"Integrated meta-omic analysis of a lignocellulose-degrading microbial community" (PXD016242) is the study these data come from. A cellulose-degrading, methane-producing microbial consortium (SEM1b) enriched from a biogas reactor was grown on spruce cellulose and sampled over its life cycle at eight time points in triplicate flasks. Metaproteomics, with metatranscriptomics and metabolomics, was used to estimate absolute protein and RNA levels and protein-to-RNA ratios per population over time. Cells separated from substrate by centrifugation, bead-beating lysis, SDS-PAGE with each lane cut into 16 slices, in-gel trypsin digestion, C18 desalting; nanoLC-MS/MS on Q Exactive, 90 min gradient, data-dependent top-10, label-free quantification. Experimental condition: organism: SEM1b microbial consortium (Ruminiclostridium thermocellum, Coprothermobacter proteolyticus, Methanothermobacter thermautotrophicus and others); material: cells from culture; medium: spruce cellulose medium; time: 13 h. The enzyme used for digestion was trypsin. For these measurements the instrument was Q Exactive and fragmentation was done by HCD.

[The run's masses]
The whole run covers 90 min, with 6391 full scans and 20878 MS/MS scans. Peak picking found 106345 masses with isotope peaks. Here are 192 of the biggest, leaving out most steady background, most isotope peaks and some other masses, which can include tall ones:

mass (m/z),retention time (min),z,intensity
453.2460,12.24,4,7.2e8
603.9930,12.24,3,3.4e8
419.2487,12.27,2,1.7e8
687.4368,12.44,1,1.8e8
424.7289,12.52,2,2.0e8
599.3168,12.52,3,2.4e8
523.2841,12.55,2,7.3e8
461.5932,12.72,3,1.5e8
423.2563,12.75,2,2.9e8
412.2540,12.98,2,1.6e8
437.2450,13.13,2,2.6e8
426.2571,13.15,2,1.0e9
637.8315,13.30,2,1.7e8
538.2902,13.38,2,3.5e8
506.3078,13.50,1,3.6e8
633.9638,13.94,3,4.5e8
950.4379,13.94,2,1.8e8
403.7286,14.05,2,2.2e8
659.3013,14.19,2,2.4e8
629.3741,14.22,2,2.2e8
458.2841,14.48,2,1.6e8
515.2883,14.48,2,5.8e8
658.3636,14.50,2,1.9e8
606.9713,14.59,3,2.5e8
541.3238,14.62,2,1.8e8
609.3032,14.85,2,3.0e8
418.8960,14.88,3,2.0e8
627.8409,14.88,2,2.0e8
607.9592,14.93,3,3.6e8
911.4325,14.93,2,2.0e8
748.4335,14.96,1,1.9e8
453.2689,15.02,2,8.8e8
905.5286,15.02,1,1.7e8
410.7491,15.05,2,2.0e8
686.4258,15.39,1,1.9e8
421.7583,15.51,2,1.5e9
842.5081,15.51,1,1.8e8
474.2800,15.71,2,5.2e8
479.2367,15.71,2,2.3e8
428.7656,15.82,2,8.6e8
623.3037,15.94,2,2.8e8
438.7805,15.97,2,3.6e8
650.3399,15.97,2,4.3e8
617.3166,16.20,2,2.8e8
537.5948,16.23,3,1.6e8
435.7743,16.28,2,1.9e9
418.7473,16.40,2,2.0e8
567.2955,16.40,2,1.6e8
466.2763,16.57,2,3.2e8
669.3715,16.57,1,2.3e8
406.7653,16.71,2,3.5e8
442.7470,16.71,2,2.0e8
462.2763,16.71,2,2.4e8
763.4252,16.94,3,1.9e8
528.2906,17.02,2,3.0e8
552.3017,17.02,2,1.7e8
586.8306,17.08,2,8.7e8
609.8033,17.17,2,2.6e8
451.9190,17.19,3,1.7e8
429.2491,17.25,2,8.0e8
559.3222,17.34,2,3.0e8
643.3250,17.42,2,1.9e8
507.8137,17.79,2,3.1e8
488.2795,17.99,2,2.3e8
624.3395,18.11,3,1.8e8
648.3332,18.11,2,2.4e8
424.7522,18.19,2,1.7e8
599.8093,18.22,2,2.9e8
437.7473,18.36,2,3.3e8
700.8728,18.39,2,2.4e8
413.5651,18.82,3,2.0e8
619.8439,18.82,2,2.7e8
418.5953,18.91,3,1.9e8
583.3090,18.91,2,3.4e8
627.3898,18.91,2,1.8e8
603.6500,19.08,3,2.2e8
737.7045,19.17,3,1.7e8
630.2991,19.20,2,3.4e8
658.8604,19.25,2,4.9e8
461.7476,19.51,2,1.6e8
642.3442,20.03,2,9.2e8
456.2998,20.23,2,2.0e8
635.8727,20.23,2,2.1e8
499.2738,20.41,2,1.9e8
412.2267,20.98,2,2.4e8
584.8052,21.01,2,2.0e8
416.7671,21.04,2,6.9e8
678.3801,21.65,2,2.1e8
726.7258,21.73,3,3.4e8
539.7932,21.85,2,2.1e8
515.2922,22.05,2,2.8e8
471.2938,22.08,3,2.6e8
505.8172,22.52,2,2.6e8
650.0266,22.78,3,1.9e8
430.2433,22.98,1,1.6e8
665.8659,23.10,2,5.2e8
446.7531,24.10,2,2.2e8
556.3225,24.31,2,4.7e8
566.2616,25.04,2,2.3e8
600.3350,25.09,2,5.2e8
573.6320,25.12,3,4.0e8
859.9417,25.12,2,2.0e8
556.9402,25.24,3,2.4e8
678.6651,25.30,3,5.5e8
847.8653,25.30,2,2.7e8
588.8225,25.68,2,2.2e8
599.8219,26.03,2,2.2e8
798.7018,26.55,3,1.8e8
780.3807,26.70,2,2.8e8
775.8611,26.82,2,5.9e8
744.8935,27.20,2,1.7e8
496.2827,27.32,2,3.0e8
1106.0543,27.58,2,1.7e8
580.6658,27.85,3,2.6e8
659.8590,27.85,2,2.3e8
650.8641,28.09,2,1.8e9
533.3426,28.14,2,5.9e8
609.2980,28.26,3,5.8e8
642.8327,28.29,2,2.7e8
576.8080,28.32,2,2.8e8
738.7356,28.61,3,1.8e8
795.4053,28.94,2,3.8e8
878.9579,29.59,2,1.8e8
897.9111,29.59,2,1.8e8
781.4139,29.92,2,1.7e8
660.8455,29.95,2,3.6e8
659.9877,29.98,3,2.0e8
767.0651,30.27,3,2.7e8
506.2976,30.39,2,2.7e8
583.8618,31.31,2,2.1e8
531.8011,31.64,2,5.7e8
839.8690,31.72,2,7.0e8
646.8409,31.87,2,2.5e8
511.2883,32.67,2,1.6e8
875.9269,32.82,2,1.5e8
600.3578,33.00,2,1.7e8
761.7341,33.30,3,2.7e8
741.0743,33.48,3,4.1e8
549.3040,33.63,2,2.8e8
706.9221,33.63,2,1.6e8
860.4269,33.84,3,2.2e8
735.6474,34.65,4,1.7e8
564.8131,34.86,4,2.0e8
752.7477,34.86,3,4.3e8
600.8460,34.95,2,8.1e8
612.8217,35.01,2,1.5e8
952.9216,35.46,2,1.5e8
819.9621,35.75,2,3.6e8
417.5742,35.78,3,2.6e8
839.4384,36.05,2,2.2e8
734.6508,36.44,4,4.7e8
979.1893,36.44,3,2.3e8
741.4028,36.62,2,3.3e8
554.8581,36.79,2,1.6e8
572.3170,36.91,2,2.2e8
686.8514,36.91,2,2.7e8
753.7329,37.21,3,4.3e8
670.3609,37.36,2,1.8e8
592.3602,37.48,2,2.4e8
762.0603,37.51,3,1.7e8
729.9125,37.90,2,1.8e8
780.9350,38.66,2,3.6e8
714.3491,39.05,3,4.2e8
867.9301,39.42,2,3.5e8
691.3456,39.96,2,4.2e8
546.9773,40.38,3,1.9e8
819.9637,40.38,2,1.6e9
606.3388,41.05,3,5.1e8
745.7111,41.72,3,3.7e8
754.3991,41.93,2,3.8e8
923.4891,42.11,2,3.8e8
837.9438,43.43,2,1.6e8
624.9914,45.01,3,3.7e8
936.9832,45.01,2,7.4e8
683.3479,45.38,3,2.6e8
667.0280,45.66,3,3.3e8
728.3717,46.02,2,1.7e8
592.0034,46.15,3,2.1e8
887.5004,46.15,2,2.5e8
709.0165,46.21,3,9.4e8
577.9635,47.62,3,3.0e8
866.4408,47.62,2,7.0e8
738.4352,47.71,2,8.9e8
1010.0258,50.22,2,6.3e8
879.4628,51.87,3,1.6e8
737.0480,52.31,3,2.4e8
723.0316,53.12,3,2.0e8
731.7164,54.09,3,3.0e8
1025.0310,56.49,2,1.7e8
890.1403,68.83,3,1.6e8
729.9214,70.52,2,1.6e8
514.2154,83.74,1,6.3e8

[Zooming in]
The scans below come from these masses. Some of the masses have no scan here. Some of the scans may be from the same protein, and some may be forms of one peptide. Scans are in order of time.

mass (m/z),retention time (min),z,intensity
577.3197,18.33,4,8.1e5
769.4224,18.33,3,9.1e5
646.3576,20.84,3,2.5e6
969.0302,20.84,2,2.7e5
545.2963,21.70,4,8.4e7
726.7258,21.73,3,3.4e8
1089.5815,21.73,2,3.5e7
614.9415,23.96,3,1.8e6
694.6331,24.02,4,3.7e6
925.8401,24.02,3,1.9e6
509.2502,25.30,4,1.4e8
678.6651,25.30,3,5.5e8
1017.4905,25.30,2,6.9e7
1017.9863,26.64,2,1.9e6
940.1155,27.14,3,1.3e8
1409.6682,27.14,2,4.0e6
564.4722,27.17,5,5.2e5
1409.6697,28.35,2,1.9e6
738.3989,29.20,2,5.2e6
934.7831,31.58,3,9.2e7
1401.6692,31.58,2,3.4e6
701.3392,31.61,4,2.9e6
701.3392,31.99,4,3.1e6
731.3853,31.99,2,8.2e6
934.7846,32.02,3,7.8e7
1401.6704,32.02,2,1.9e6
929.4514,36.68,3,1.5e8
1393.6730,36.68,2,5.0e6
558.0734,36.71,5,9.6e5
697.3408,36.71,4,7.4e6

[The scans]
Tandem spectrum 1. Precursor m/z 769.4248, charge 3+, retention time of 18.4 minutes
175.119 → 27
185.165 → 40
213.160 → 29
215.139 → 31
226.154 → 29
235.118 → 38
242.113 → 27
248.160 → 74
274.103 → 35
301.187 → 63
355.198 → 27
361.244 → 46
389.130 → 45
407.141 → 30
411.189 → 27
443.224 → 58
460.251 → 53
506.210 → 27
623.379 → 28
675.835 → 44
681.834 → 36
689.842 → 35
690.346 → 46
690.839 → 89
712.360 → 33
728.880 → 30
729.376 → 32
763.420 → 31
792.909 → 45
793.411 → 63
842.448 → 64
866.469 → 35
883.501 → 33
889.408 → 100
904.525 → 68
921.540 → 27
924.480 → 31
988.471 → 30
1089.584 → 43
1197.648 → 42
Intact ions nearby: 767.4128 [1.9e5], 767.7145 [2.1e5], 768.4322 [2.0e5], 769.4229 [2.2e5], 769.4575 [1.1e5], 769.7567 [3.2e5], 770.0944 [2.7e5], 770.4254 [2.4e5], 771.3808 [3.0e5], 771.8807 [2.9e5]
Sequence: KPGSIKPHTYFEAQVYVLTK
Estimated probability: 90%
Could also be: nothing close
Source protein: Elongation factor Tu (tuf, A3DJ00, Acetivibrio thermocellus)
Peak labels: b2 (226.154), internal-PGS (242.113), y2 (248.160), internal-PGSI (355.198), y3 (361.244), y5 (623.379), b13++ (728.880), b13++ isotope (729.376), precursor-H2O+++ (763.420), b14++ (792.909), b14++ isotope (793.411), b15++ (842.448), y8 (921.540), y19++ (1089.584), y10 (1197.648)

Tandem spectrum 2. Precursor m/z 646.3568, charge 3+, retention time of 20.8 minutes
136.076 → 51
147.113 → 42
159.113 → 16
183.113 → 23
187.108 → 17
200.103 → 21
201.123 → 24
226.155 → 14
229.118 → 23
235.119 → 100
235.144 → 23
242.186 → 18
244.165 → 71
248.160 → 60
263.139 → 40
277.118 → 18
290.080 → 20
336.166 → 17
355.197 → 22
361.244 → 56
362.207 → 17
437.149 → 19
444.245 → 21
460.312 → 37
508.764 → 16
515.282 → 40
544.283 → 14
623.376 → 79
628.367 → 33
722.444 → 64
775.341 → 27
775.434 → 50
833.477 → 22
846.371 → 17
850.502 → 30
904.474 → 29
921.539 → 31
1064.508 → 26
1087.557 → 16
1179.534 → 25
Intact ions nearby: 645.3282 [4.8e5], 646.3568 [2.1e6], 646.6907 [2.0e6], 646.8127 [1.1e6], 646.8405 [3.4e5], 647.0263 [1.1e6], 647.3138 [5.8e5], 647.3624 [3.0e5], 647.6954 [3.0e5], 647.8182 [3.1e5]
Against scan 1, this peptide measures about 369.20 Da lighter. The peaks in common include that scan's y2, y3, y5 and y8. Moved by the same mass, divided by the ion's charge: that scan's b13++ to 544.283 (b9++ here).
Sequence: IKPHTYFEAQVYVLTK
Estimated probability: 99%
Could also be: nothing close
Source protein: Elongation factor Tu (tuf, A3DJ00, Acetivibrio thermocellus)
Peak labels: imm(Y) (136.076), y1 (147.113), internal-AQ (200.103), internal-KP (226.155), internal-PH (235.119), internal-VY-CO (235.144), b2 (242.186), y2 (248.160), internal-VY (263.139), internal-FE (277.118), internal-PHT (336.166), y3 (361.244), internal-VYV (362.207), b7++ (444.245), y4 (460.312), b8++ (508.764), b9++ (544.283), y5 (623.376), y6 (722.444), internal-PHTYFE (775.341), y7-NH3 (833.477), y7 (850.502), y8 (921.539), b9 (1087.557)

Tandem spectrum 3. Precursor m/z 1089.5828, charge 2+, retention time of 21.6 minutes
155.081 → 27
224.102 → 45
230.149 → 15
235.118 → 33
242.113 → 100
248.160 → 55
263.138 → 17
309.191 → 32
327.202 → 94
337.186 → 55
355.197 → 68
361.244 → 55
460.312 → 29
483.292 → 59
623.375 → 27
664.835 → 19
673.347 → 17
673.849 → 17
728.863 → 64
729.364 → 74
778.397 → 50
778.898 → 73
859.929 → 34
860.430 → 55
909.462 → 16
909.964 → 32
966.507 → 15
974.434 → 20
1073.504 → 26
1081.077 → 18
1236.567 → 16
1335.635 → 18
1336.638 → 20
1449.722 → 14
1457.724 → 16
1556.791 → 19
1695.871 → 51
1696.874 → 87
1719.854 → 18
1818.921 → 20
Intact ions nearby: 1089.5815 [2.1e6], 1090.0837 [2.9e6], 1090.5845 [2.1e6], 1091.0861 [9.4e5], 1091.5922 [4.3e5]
Relative to scan 1, the neutral mass is about 128.10 Da lighter. Recurring here: scan 1's y2, y3 and y5. Moved by the same mass, divided by the ion's charge: scan 1's b13++ to 664.835 (b12++ here), b14++ to 728.863 (b13++ here), b15++ to 778.397 (b14++ here).
Sequence: PGSIKPHTYFEAQVYVLTK
Estimated probability: 99%
Could also be: nothing close
Source protein: Elongation factor Tu (tuf, A3DJ00, Acetivibrio thermocellus)
Peak labels: b2 (155.081), b3-H2O (224.102), y2-H2O (230.149), internal-PH (235.118), b3 (242.113), y2 (248.160), internal-VY (263.138), a4 (327.202), b4-H2O (337.186), b4 (355.197), y3 (361.244), y4 (460.312), b5 (483.292), y5 (623.375), b12++ (664.835), b13++ (728.863), b13++ isotope (729.364), b14++ (778.397), b14++ isotope (778.898), b15++ (859.929), b15++ isotope (860.430), b16++ (909.462), b16++ isotope (909.964), precursor-NH3++ (1081.077), y14 (1695.871), y14 isotope (1696.874)

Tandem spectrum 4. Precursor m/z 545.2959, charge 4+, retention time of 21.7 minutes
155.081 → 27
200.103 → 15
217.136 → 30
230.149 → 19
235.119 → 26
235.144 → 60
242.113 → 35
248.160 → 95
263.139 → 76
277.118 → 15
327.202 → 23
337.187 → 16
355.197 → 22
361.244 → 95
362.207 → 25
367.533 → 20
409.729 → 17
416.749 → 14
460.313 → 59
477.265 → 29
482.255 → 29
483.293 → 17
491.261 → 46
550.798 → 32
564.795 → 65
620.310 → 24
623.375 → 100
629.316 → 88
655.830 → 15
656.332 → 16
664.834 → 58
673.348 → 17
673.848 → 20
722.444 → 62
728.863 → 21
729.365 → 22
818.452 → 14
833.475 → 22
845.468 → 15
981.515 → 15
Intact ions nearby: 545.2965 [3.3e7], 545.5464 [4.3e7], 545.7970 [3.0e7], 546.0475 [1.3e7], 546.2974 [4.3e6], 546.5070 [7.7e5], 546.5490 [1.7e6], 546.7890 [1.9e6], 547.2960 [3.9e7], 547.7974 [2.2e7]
The same neutral mass as scan 3, in a different charge state and at about the same time. The peaks in common include scan 3's b4, b5, b12++, b13++, y2, y3, y4 and y5.
Sequence: PGSIKPHTYFEAQVYVLTK
Estimated probability: 99%
Could also be: nothing close
Source protein: Elongation factor Tu (tuf, A3DJ00, Acetivibrio thermocellus)
Peak labels: b2 (155.081), internal-AQ (200.103), y2-H2O (230.149), internal-PH (235.119), internal-VY-CO (235.144), b3 (242.113), y2 (248.160), internal-VY (263.139), internal-FE (277.118), a4 (327.202), b4-H2O (337.187), b4 (355.197), y3 (361.244), internal-VYV (362.207), b8++ (409.729), y7-H2O++ (416.749), y4 (460.313), b9-H2O++ (482.255), b5 (483.293), b9++ (491.261), b10++ (564.795), b11-H2O++ (620.310), y5 (623.375), b11++ (629.316), b12-H2O++ (655.830), b12-H2O++ isotope (656.332), b12++ (664.834), y6 (722.444), b13++ (728.863), b13++ isotope (729.365), b8 (818.452), y7-NH3 (833.475), b9 (981.515)

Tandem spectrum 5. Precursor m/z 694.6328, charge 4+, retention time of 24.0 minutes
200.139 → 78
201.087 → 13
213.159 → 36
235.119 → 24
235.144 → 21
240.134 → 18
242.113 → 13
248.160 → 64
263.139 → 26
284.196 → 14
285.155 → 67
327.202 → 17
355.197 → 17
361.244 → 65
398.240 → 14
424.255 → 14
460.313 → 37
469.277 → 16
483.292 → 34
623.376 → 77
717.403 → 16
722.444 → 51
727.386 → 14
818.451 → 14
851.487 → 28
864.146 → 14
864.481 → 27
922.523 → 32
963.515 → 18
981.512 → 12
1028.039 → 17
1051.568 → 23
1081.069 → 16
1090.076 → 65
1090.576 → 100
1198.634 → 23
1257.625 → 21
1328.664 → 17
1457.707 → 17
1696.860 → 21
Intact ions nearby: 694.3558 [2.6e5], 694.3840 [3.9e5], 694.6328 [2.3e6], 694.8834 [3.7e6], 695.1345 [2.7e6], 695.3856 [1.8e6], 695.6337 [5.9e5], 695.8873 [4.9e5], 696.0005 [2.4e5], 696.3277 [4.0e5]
Relative to scan 1, the neutral mass is about 469.25 Da heavier. Shared peaks include that scan's y2, y3 and y5.
Sequence: GQVLAKPGSIKPHTYFEAQ[+0.9840]VYVLTK
Estimated probability: 98%
Could also be: nothing close
Source protein: Elongation factor Tu (tuf, A3DJ00, Acetivibrio thermocellus)
Peak labels: internal-AK (200.139), internal-EA (201.087), internal-VL (213.159), internal-PH (235.119), internal-VY-CO (235.144), internal-PGS (242.113), y2 (248.160), internal-VY (263.139), internal-VLA (284.196), b3 (285.155), internal-PGSI (355.197), y3 (361.244), b4 (398.240), y4 (460.313), b5 (469.277), internal-PGSIK (483.292), y5 (623.376), y6 (722.444), y7 (851.487), y23+++ (864.146), y23+++ isotope (864.481), y8 (922.523), y9 (1051.568), y19-H2O++ (1081.069), y19++ (1090.076), y19++ isotope (1090.576), y10 (1198.634), y14 (1696.860)

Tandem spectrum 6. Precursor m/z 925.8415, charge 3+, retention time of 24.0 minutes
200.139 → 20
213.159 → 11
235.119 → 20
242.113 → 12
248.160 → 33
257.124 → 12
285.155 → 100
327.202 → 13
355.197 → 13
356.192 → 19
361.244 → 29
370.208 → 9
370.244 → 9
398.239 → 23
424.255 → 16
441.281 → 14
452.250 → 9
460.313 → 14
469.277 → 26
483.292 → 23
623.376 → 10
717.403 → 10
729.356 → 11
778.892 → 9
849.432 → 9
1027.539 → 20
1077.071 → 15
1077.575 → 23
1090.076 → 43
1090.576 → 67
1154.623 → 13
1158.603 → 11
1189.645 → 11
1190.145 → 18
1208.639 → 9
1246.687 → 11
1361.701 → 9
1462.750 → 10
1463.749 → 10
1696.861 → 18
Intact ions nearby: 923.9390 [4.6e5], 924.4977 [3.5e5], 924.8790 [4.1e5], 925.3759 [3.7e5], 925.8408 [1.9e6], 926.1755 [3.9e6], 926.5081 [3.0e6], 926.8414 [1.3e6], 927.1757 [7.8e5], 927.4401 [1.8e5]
The same neutral mass as scan 5, in a different charge state and at about the same time. Recurring here: scan 5's b4, b5, y2, y3, y4, y5, y14 and y19++.
Sequence: GQVLAKPGSIKPHTYFEAQ[+0.9840]VYVLTK
Estimated probability: 90%
Could also be: nothing close
Source protein: Elongation factor Tu (tuf, A3DJ00, Acetivibrio thermocellus)
Peak labels: internal-AK (200.139), internal-VL (213.159), internal-PH (235.119), internal-PGS (242.113), y2 (248.160), b3 (285.155), internal-PGSI (355.197), y3 (361.244), internal-KPGS (370.208), a4 (370.244), b4 (398.239), a5 (441.281), b5-NH3 (452.250), y4 (460.313), b5 (469.277), internal-PGSIK (483.292), y5 (623.376), b19++ (1027.539), b20++ (1077.071), b20++ isotope (1077.575), y19++ (1090.076), y19++ isotope (1090.576), b21++ (1158.603), y21++ (1189.645), y21++ isotope (1190.145), y11 (1361.701), y12 (1462.750), y12 isotope (1463.749), y14 (1696.861)

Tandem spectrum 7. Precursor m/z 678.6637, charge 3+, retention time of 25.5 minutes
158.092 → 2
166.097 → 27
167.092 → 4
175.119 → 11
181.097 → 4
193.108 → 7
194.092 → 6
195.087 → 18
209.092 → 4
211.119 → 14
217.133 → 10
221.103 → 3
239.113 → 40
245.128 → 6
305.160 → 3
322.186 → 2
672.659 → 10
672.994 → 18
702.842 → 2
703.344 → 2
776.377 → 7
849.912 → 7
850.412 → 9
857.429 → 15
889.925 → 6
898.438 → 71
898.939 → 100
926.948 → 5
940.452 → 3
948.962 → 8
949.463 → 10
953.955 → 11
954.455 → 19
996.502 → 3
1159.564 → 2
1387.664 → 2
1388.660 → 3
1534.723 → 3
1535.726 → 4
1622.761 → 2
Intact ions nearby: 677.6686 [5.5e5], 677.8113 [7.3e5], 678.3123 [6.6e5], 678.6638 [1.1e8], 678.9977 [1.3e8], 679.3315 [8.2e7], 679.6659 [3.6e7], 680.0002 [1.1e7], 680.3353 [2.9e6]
Sequence: HTPFFNNYRPQFYFR
Estimated probability: 99%
Could also be: nothing close
Source protein: Elongation factor Tu (tuf, A3DJ00, Acetivibrio thermocellus)
Peak labels: y1-NH3 (158.092), y1 (175.119), a2 (211.119), internal-PF-CO (217.133), b2-H2O (221.103), b2 (239.113), internal-PF (245.128), y2-NH3 (305.160), y2 (322.186), precursor-H2O+++ (672.659), precursor-NH3+++ (672.994), y10++ (702.842), y10++ isotope (703.344), y11++ (776.377), y12++ (849.912), y12++ isotope (850.412), y6 (857.429), y13-NH3++ (889.925), y13++ (898.438), y13++ isotope (898.939), y14-NH3++ (940.452), y14++ (948.962), y14++ isotope (949.463), y7-NH3 (996.502), y10-NH3 (1387.664), y10-NH3 isotope (1388.660), y11-NH3 (1534.723), y11-NH3 isotope (1535.726)

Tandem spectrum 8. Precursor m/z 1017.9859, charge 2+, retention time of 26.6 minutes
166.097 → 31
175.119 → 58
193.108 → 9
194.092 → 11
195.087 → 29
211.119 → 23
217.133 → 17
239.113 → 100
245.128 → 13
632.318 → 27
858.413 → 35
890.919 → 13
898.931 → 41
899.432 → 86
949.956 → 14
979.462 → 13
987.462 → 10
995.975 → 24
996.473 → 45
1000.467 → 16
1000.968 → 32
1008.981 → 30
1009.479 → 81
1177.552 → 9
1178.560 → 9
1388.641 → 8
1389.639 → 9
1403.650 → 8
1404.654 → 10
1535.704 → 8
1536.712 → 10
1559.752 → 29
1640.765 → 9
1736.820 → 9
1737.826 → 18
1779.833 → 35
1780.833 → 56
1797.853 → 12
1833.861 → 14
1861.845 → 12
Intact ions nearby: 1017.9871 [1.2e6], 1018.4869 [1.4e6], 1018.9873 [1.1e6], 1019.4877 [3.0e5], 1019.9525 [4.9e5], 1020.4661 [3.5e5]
Relative to scan 7, this peptide measures about 0.99 Da heavier. The peaks in common include scan 7's b2 and y1. Shifted by that mass, divided by the ion's charge: scan 7's y6 to 858.413, y13++ to 898.931.
Sequence: HTPFFNNYRPQ[+0.9840]FYFR
Estimated probability: 80%
Could also be: anything else (prob. 20%)
Source protein: Elongation factor Tu (tuf, A3DJ00, Acetivibrio thermocellus), if the peptide is right
Peak labels: y1 (175.119), a2 (211.119), internal-PF-CO (217.133), b2 (239.113), internal-PF (245.128), y4 (632.318), y6 (858.413), y13++ (898.931), y13++ isotope (899.432), precursor-H2O++ (1008.981), precursor-NH3++ (1009.479), b9 (1177.552), b9 isotope (1178.560), y10-NH3 (1388.641), y10-NH3 isotope (1389.639), b11 (1403.650), b11 isotope (1404.654), y11-NH3 (1535.704), y11-NH3 isotope (1536.712), y13-NH3 (1779.833), y13-NH3 isotope (1780.833)

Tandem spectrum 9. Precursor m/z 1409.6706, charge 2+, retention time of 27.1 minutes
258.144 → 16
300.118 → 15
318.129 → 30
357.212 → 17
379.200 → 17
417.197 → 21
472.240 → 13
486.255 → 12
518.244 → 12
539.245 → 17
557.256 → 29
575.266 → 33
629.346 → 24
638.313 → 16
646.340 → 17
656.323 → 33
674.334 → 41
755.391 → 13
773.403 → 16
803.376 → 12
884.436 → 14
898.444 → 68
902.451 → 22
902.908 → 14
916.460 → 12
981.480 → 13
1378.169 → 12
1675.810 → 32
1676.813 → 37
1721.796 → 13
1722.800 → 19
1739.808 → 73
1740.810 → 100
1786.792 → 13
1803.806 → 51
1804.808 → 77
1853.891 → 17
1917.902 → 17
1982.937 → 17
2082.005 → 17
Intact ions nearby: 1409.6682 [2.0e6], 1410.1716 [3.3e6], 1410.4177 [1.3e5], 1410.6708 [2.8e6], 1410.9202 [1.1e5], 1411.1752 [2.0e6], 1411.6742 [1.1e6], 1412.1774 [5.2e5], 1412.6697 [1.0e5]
Sequence: TTDVTGVVELPQGTEM[+15.9949]VM[+15.9949]PGDHITMK
Estimated probability: 90%
Could also be: nothing close
Source protein: Elongation factor Tu (tuf, A3DJ00, Acetivibrio thermocellus)
Peak labels: internal-VTG (258.144), b3-H2O (300.118), b3 (318.129), internal-VTGV (357.212), y3 (379.200), b4 (417.197), b5 (518.244), b6-H2O (557.256), b6 (575.266), y5 (629.346), a7 (646.340), b7-H2O (656.323), b7 (674.334), b8-H2O (755.391), b8 (773.403), b9-H2O (884.436), y8 (898.444), b9 (902.451), y9-CH4SO (981.480), y16-CH4SO (1739.808), y16-CH4SO isotope (1740.810), y16-NH3 (1786.792), y16 (1803.806), y16 isotope (1804.808)

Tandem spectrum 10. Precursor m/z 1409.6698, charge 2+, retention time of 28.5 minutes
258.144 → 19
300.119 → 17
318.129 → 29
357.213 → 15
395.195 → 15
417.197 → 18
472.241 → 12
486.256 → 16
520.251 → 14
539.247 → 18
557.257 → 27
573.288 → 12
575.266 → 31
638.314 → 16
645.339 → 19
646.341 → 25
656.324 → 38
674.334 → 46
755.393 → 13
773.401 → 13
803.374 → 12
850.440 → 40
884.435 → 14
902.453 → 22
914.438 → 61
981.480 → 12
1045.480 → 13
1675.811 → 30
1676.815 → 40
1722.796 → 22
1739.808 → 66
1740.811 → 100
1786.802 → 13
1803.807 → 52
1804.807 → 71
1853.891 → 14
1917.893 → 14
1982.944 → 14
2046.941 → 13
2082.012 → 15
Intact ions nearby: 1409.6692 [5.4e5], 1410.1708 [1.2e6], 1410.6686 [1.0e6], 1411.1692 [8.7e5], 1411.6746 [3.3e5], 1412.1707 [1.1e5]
The same precursor as scan 9. A modification may sit on another residue here, which would move the fragments between the two sites. Shared peaks include that scan's b3, b4, b6, b7, b8, b9 and y16.
Sequence: TTDVTGVVELPQGTEM[+15.9949]VMPGDHITM[+15.9949]K
Estimated probability: 90%
Could also be: nothing close
Source protein: Elongation factor Tu (tuf, A3DJ00, Acetivibrio thermocellus)
Peak labels: internal-VTG (258.144), b3-H2O (300.119), b3 (318.129), internal-VTGV (357.213), y3 (395.195), b4 (417.197), internal-PGDHI (520.251), b6-H2O (557.257), b6 (575.266), y5 (645.339), a7 (646.341), b7-H2O (656.324), b7 (674.334), b8-H2O (755.393), b8 (773.401), y8-CH4SO (850.440), b9-H2O (884.435), b9 (902.453), y8 (914.438), y9-CH4SO (981.480), y9 (1045.480), y16-CH4SO (1739.808), y16-CH4SO isotope (1740.811), y16 (1803.807), y16 isotope (1804.807)

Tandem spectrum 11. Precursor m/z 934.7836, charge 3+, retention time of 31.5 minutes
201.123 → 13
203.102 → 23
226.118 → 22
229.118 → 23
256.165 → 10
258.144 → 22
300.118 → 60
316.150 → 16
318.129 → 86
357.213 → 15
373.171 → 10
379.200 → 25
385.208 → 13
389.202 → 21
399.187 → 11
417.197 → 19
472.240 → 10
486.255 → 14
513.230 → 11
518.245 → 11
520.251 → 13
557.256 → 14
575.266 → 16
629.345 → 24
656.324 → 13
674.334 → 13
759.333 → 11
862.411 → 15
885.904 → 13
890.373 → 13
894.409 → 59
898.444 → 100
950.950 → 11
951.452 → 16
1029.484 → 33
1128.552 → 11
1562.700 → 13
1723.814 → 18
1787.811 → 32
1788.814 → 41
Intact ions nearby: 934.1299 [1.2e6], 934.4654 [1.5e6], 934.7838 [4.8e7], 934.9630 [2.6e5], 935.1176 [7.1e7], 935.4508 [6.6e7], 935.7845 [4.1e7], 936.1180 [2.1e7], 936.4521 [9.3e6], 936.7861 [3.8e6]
Compared with scan 10, this peptide measures about 16.00 Da lighter. Shared peaks include scan 10's b3, b4, b6 and b7. Shifted by that mass: that scan's y3 to 379.200, y5 to 629.345, y8 to 898.444, y9 to 1029.484, y16 to 1787.811.
Sequence: TTDVTGVVELPQGTEM[+15.9949]VMPGDHITMK
Estimated probability: 99%
Could also be: nothing close
Source protein: Elongation factor Tu (tuf, A3DJ00, Acetivibrio thermocellus)
Peak labels: internal-VT (201.123), b2 (203.102), internal-PQ (226.118), internal-VE (229.118), internal-GVV (256.165), internal-VTG (258.144), b3-H2O (300.118), internal-TDV (316.150), b3 (318.129), internal-VTGV (357.213), internal-DVTG (373.171), y3 (379.200), internal-GVVE (385.208), a4 (389.202), b4-H2O (399.187), b4 (417.197), internal-PQGTE (513.230), b5 (518.245), internal-PGDHI (520.251), b6-H2O (557.256), b6 (575.266), y5 (629.345), b7-H2O (656.324), b7 (674.334), y16-CH4SO++ (862.411), y16++ (894.409), y8 (898.444), y17++ (950.950), y17++ isotope (951.452), y9 (1029.484), y10 (1128.552), y14 (1562.700), y16-CH4SO (1723.814), y16 (1787.811), y16 isotope (1788.814)

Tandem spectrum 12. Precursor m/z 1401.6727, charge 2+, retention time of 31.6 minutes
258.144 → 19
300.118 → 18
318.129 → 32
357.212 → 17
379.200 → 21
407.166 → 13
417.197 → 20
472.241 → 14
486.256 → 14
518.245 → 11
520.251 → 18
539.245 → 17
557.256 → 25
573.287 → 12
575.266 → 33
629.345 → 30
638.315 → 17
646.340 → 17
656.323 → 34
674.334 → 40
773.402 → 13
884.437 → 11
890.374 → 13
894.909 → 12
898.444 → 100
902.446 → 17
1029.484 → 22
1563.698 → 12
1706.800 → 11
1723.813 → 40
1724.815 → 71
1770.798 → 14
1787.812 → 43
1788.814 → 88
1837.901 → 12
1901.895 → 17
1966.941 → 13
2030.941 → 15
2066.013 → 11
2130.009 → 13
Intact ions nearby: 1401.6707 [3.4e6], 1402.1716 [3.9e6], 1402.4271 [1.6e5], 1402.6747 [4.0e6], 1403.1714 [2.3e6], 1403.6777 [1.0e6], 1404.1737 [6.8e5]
Same neutral mass as scan 11, at another charge and at about the same time. The peaks in common include scan 11's b5, b6, b7, y3, y5, y8, y9 and y16.
Sequence: TTDVTGVVELPQGTEM[+15.9949]VMPGDHITMK
Estimated probability: 90%
Could also be: nothing close
Source protein: Elongation factor Tu (tuf, A3DJ00, Acetivibrio thermocellus)
Peak labels: internal-VTG (258.144), b3-H2O (300.118), b3 (318.129), internal-VTGV (357.212), y3 (379.200), internal-PGDH (407.166), b4 (417.197), b5 (518.245), internal-PGDHI (520.251), b6-H2O (557.256), b6 (575.266), y5 (629.345), a7 (646.340), b7-H2O (656.323), b7 (674.334), b8 (773.402), b9-H2O (884.437), y8 (898.444), b9 (902.446), y9 (1029.484), y16-CH4SO (1723.813), y16-CH4SO isotope (1724.815), y16-NH3 (1770.798), y16 (1787.812), y16 isotope (1788.814)

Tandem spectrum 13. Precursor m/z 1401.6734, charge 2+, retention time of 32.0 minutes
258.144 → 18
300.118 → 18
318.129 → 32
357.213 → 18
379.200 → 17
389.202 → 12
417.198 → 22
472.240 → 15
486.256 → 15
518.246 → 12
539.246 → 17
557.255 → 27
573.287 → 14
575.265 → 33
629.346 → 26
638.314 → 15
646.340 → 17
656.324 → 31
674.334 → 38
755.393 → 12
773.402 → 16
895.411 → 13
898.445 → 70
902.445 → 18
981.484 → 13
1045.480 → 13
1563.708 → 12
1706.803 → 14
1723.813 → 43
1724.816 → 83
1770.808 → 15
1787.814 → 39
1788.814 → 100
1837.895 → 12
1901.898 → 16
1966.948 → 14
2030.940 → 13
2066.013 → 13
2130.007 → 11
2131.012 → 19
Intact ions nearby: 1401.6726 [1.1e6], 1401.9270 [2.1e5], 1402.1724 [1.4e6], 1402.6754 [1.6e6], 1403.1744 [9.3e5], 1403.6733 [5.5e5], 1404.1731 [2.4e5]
Same precursor as scan 12 and at about the same time. A modification may sit on another residue here, which would move the fragments between the two sites. Shared peaks include that scan's b6, b7, b8, b9, y3, y5, y8 and y16.
Sequence: TTDVTGVVELPQGTEMVM[+15.9949]PGDHITMK
Estimated probability: 85%
Could also be: anything else (prob. 15%)
Source protein: Elongation factor Tu (tuf, A3DJ00, Acetivibrio thermocellus)
Peak labels: internal-VTG (258.144), b3-H2O (300.118), b3 (318.129), internal-VTGV (357.213), y3 (379.200), a4 (389.202), b4 (417.198), b5 (518.246), b6-H2O (557.255), b6 (575.265), y5 (629.346), a7 (646.340), b7-H2O (656.324), b7 (674.334), b8-H2O (755.393), b8 (773.402), y8 (898.445), b9 (902.445), y9-CH4SO (981.484), y9 (1045.480), y16-CH4SO (1723.813), y16-CH4SO isotope (1724.816), y16 (1787.814)

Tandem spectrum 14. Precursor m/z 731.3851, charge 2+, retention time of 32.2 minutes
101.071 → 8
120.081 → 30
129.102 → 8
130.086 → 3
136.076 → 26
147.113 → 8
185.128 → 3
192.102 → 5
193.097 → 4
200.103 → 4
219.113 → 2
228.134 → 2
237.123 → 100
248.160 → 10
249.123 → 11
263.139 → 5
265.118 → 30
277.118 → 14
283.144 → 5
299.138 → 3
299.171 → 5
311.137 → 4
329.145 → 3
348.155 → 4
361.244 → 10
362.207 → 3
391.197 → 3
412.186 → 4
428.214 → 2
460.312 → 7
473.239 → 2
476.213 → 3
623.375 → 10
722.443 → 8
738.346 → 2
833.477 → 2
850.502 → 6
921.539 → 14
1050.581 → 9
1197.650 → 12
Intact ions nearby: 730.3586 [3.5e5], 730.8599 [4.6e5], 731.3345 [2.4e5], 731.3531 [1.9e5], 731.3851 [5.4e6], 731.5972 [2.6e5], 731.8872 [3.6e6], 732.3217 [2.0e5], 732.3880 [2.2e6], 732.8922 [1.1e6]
Against scan 2, this peptide measures about 475.29 Da lighter. Shared peaks include that scan's y1, y2, y3, y4, y5, y6, y7 and y8.
Sequence: TYFEAQVYVLTK
Estimated probability: 99%
Could also be: nothing close
Source protein: Elongation factor Tu (tuf, A3DJ00, Acetivibrio thermocellus)
Peak labels: imm(Q) (101.071), imm(F) (120.081), y1-H2O (129.102), y1-NH3 (130.086), imm(Y) (136.076), y1 (147.113), internal-AQ (200.103), internal-QV (228.134), a2 (237.123), y2 (248.160), internal-FE-CO (249.123), internal-VY (263.139), b2 (265.118), internal-FE (277.118), internal-YF-CO (283.144), internal-AQV (299.171), internal-YF (311.137), internal-EAQ (329.145), internal-FEA (348.155), y3 (361.244), internal-VYV (362.207), internal-QVY (391.197), b3 (412.186), internal-EAQV (428.214), y4 (460.312), internal-FEAQ (476.213), y5 (623.375), y6 (722.443), y7-NH3 (833.477), y7 (850.502), y8 (921.539), y9 (1050.581), y10 (1197.650)

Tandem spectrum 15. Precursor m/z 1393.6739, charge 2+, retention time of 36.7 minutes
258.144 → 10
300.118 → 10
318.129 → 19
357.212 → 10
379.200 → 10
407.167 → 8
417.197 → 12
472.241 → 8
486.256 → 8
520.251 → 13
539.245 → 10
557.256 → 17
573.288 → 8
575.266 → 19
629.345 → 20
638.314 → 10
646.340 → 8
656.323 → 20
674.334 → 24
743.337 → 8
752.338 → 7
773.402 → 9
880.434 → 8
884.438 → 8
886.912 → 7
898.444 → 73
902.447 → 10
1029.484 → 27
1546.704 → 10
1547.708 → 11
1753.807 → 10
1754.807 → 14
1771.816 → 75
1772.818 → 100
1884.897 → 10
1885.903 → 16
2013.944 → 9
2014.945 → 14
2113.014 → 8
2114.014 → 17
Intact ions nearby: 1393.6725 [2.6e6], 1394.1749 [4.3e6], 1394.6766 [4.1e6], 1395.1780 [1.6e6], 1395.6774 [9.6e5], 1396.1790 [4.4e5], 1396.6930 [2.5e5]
Compared with scan 11, this peptide measures about 16.00 Da lighter. The peaks in common include scan 11's b3, b4, b6, b7, y3, y5, y8 and y9. Moved by the same mass: that scan's y14 to 1546.704, y16 to 1771.816.
Sequence: TTDVTGVVELPQGTEMVMPGDHITMK
Estimated probability: 90%
Could also be: nothing close
Source protein: Elongation factor Tu (tuf, A3DJ00, Acetivibrio thermocellus)
Peak labels: internal-VTG (258.144), b3-H2O (300.118), b3 (318.129), internal-VTGV (357.212), y3 (379.200), internal-PGDH (407.167), b4 (417.197), internal-PGDHI (520.251), b6-H2O (557.256), b6 (575.266), y5 (629.345), a7 (646.340), b7-H2O (656.323), b7 (674.334), b8 (773.402), y8-H2O (880.434), b9-H2O (884.438), y8 (898.444), b9 (902.447), y9 (1029.484), y14 (1546.704), y14 isotope (1547.708), y16-H2O (1753.807), y16-H2O isotope (1754.807), y16 (1771.816), y16 isotope (1772.818), y17 (1884.897), y17 isotope (1885.903), y18 (2013.944), y18 isotope (2014.945), y19 (2113.014), y19 isotope (2114.014)

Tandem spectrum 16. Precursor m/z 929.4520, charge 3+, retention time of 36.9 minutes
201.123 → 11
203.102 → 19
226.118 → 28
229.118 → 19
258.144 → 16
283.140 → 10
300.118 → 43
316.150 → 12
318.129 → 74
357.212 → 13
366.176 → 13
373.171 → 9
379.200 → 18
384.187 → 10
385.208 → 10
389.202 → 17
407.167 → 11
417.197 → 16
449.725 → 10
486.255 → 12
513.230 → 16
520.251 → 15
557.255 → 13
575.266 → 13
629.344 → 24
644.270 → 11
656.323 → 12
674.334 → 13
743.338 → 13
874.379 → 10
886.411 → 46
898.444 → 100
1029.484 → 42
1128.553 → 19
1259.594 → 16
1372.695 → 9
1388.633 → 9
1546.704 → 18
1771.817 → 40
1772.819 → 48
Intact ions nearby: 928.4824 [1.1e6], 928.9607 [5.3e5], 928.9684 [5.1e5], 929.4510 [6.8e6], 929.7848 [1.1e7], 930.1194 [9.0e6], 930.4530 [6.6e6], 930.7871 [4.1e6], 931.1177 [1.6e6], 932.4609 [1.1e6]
Same neutral mass as scan 15, in a different charge state and at about the same time. Recurring here: scan 15's b6, b7, y3, y5, y8, y9, y14 and y16.
Sequence: TTDVTGVVELPQGTEMVMPGDHITMK
Estimated probability: 99%
Could also be: nothing close
Source protein: Elongation factor Tu (tuf, A3DJ00, Acetivibrio thermocellus)
Peak labels: internal-VT (201.123), b2 (203.102), internal-PQ (226.118), internal-VE (229.118), internal-VTG (258.144), internal-PQG (283.140), b3-H2O (300.118), internal-TDV (316.150), b3 (318.129), internal-VTGV (357.212), internal-DHI (366.176), internal-DVTG (373.171), y3 (379.200), internal-PQGT (384.187), internal-GVVE (385.208), a4 (389.202), internal-PGDH (407.167), b4 (417.197), y8++ (449.725), internal-PQGTE (513.230), internal-PGDHI (520.251), b6-H2O (557.255), b6 (575.266), y5 (629.344), internal-PQGTEM (644.270), b7-H2O (656.323), b7 (674.334), y16++ (886.411), y8 (898.444), y9 (1029.484), y10 (1128.553), y11 (1259.594), y12 (1388.633), y14 (1546.704), y16 (1771.817), y16 isotope (1772.819)

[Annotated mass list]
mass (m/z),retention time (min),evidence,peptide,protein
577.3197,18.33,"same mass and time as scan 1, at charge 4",KPGSIKPHTYFEAQVYVLTK,tuf
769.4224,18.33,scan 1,KPGSIKPHTYFEAQVYVLTK,tuf
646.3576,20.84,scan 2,IKPHTYFEAQVYVLTK,tuf
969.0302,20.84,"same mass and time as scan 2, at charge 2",IKPHTYFEAQVYVLTK,tuf
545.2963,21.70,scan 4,PGSIKPHTYFEAQVYVLTK,tuf
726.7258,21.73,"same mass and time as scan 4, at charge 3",PGSIKPHTYFEAQVYVLTK,tuf
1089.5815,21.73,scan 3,PGSIKPHTYFEAQVYVLTK,tuf
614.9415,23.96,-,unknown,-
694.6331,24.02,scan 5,GQVLAKPGSIKPHTYFEAQ[+0.9840]VYVLTK,tuf
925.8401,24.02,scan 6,GQVLAKPGSIKPHTYFEAQ[+0.9840]VYVLTK,tuf
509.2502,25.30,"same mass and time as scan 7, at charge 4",HTPFFNNYRPQFYFR,tuf
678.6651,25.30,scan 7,HTPFFNNYRPQFYFR,tuf
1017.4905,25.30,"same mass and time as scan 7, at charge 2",HTPFFNNYRPQFYFR,tuf
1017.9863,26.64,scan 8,HTPFFNNYRPQ[+0.9840]FYFR (uncertain),"tuf, if the peptide is right"
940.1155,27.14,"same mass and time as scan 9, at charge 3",TTDVTGVVELPQGTEM[+15.9949]VM[+15.9949]PGDHITMK,tuf
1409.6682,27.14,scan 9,TTDVTGVVELPQGTEM[+15.9949]VM[+15.9949]PGDHITMK,tuf
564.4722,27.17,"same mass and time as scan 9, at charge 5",TTDVTGVVELPQGTEM[+15.9949]VM[+15.9949]PGDHITMK,tuf
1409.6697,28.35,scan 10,TTDVTGVVELPQGTEM[+15.9949]VMPGDHITM[+15.9949]K,tuf
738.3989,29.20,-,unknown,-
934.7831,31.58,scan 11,TTDVTGVVELPQGTEM[+15.9949]VMPGDHITMK,tuf
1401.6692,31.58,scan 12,TTDVTGVVELPQGTEM[+15.9949]VMPGDHITMK,tuf
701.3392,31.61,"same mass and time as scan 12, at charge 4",TTDVTGVVELPQGTEM[+15.9949]VMPGDHITMK,tuf
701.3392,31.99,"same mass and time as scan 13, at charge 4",TTDVTGVVELPQGTEMVM[+15.9949]PGDHITMK,tuf
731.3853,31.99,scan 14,TYFEAQVYVLTK,tuf
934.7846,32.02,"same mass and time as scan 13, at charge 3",TTDVTGVVELPQGTEMVM[+15.9949]PGDHITMK,tuf
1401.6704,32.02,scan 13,TTDVTGVVELPQGTEMVM[+15.9949]PGDHITMK,tuf
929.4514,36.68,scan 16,TTDVTGVVELPQGTEMVMPGDHITMK,tuf
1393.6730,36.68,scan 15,TTDVTGVVELPQGTEMVMPGDHITMK,tuf
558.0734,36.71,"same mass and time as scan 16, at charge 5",TTDVTGVVELPQGTEMVMPGDHITMK,tuf
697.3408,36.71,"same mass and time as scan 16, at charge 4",TTDVTGVVELPQGTEMVMPGDHITMK,tuf

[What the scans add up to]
- Scans 1, 2, 3, 4, 5, 6, 7, 9, 10, 11, 12, 13, 14, 15 and 16: 7 peptides of Elongation factor Tu (tuf, A3DJ00, Acetivibrio thermocellus). These scans cover residues 296-320 and 326-366 of its 400 residues. Scan 8 may belong here too.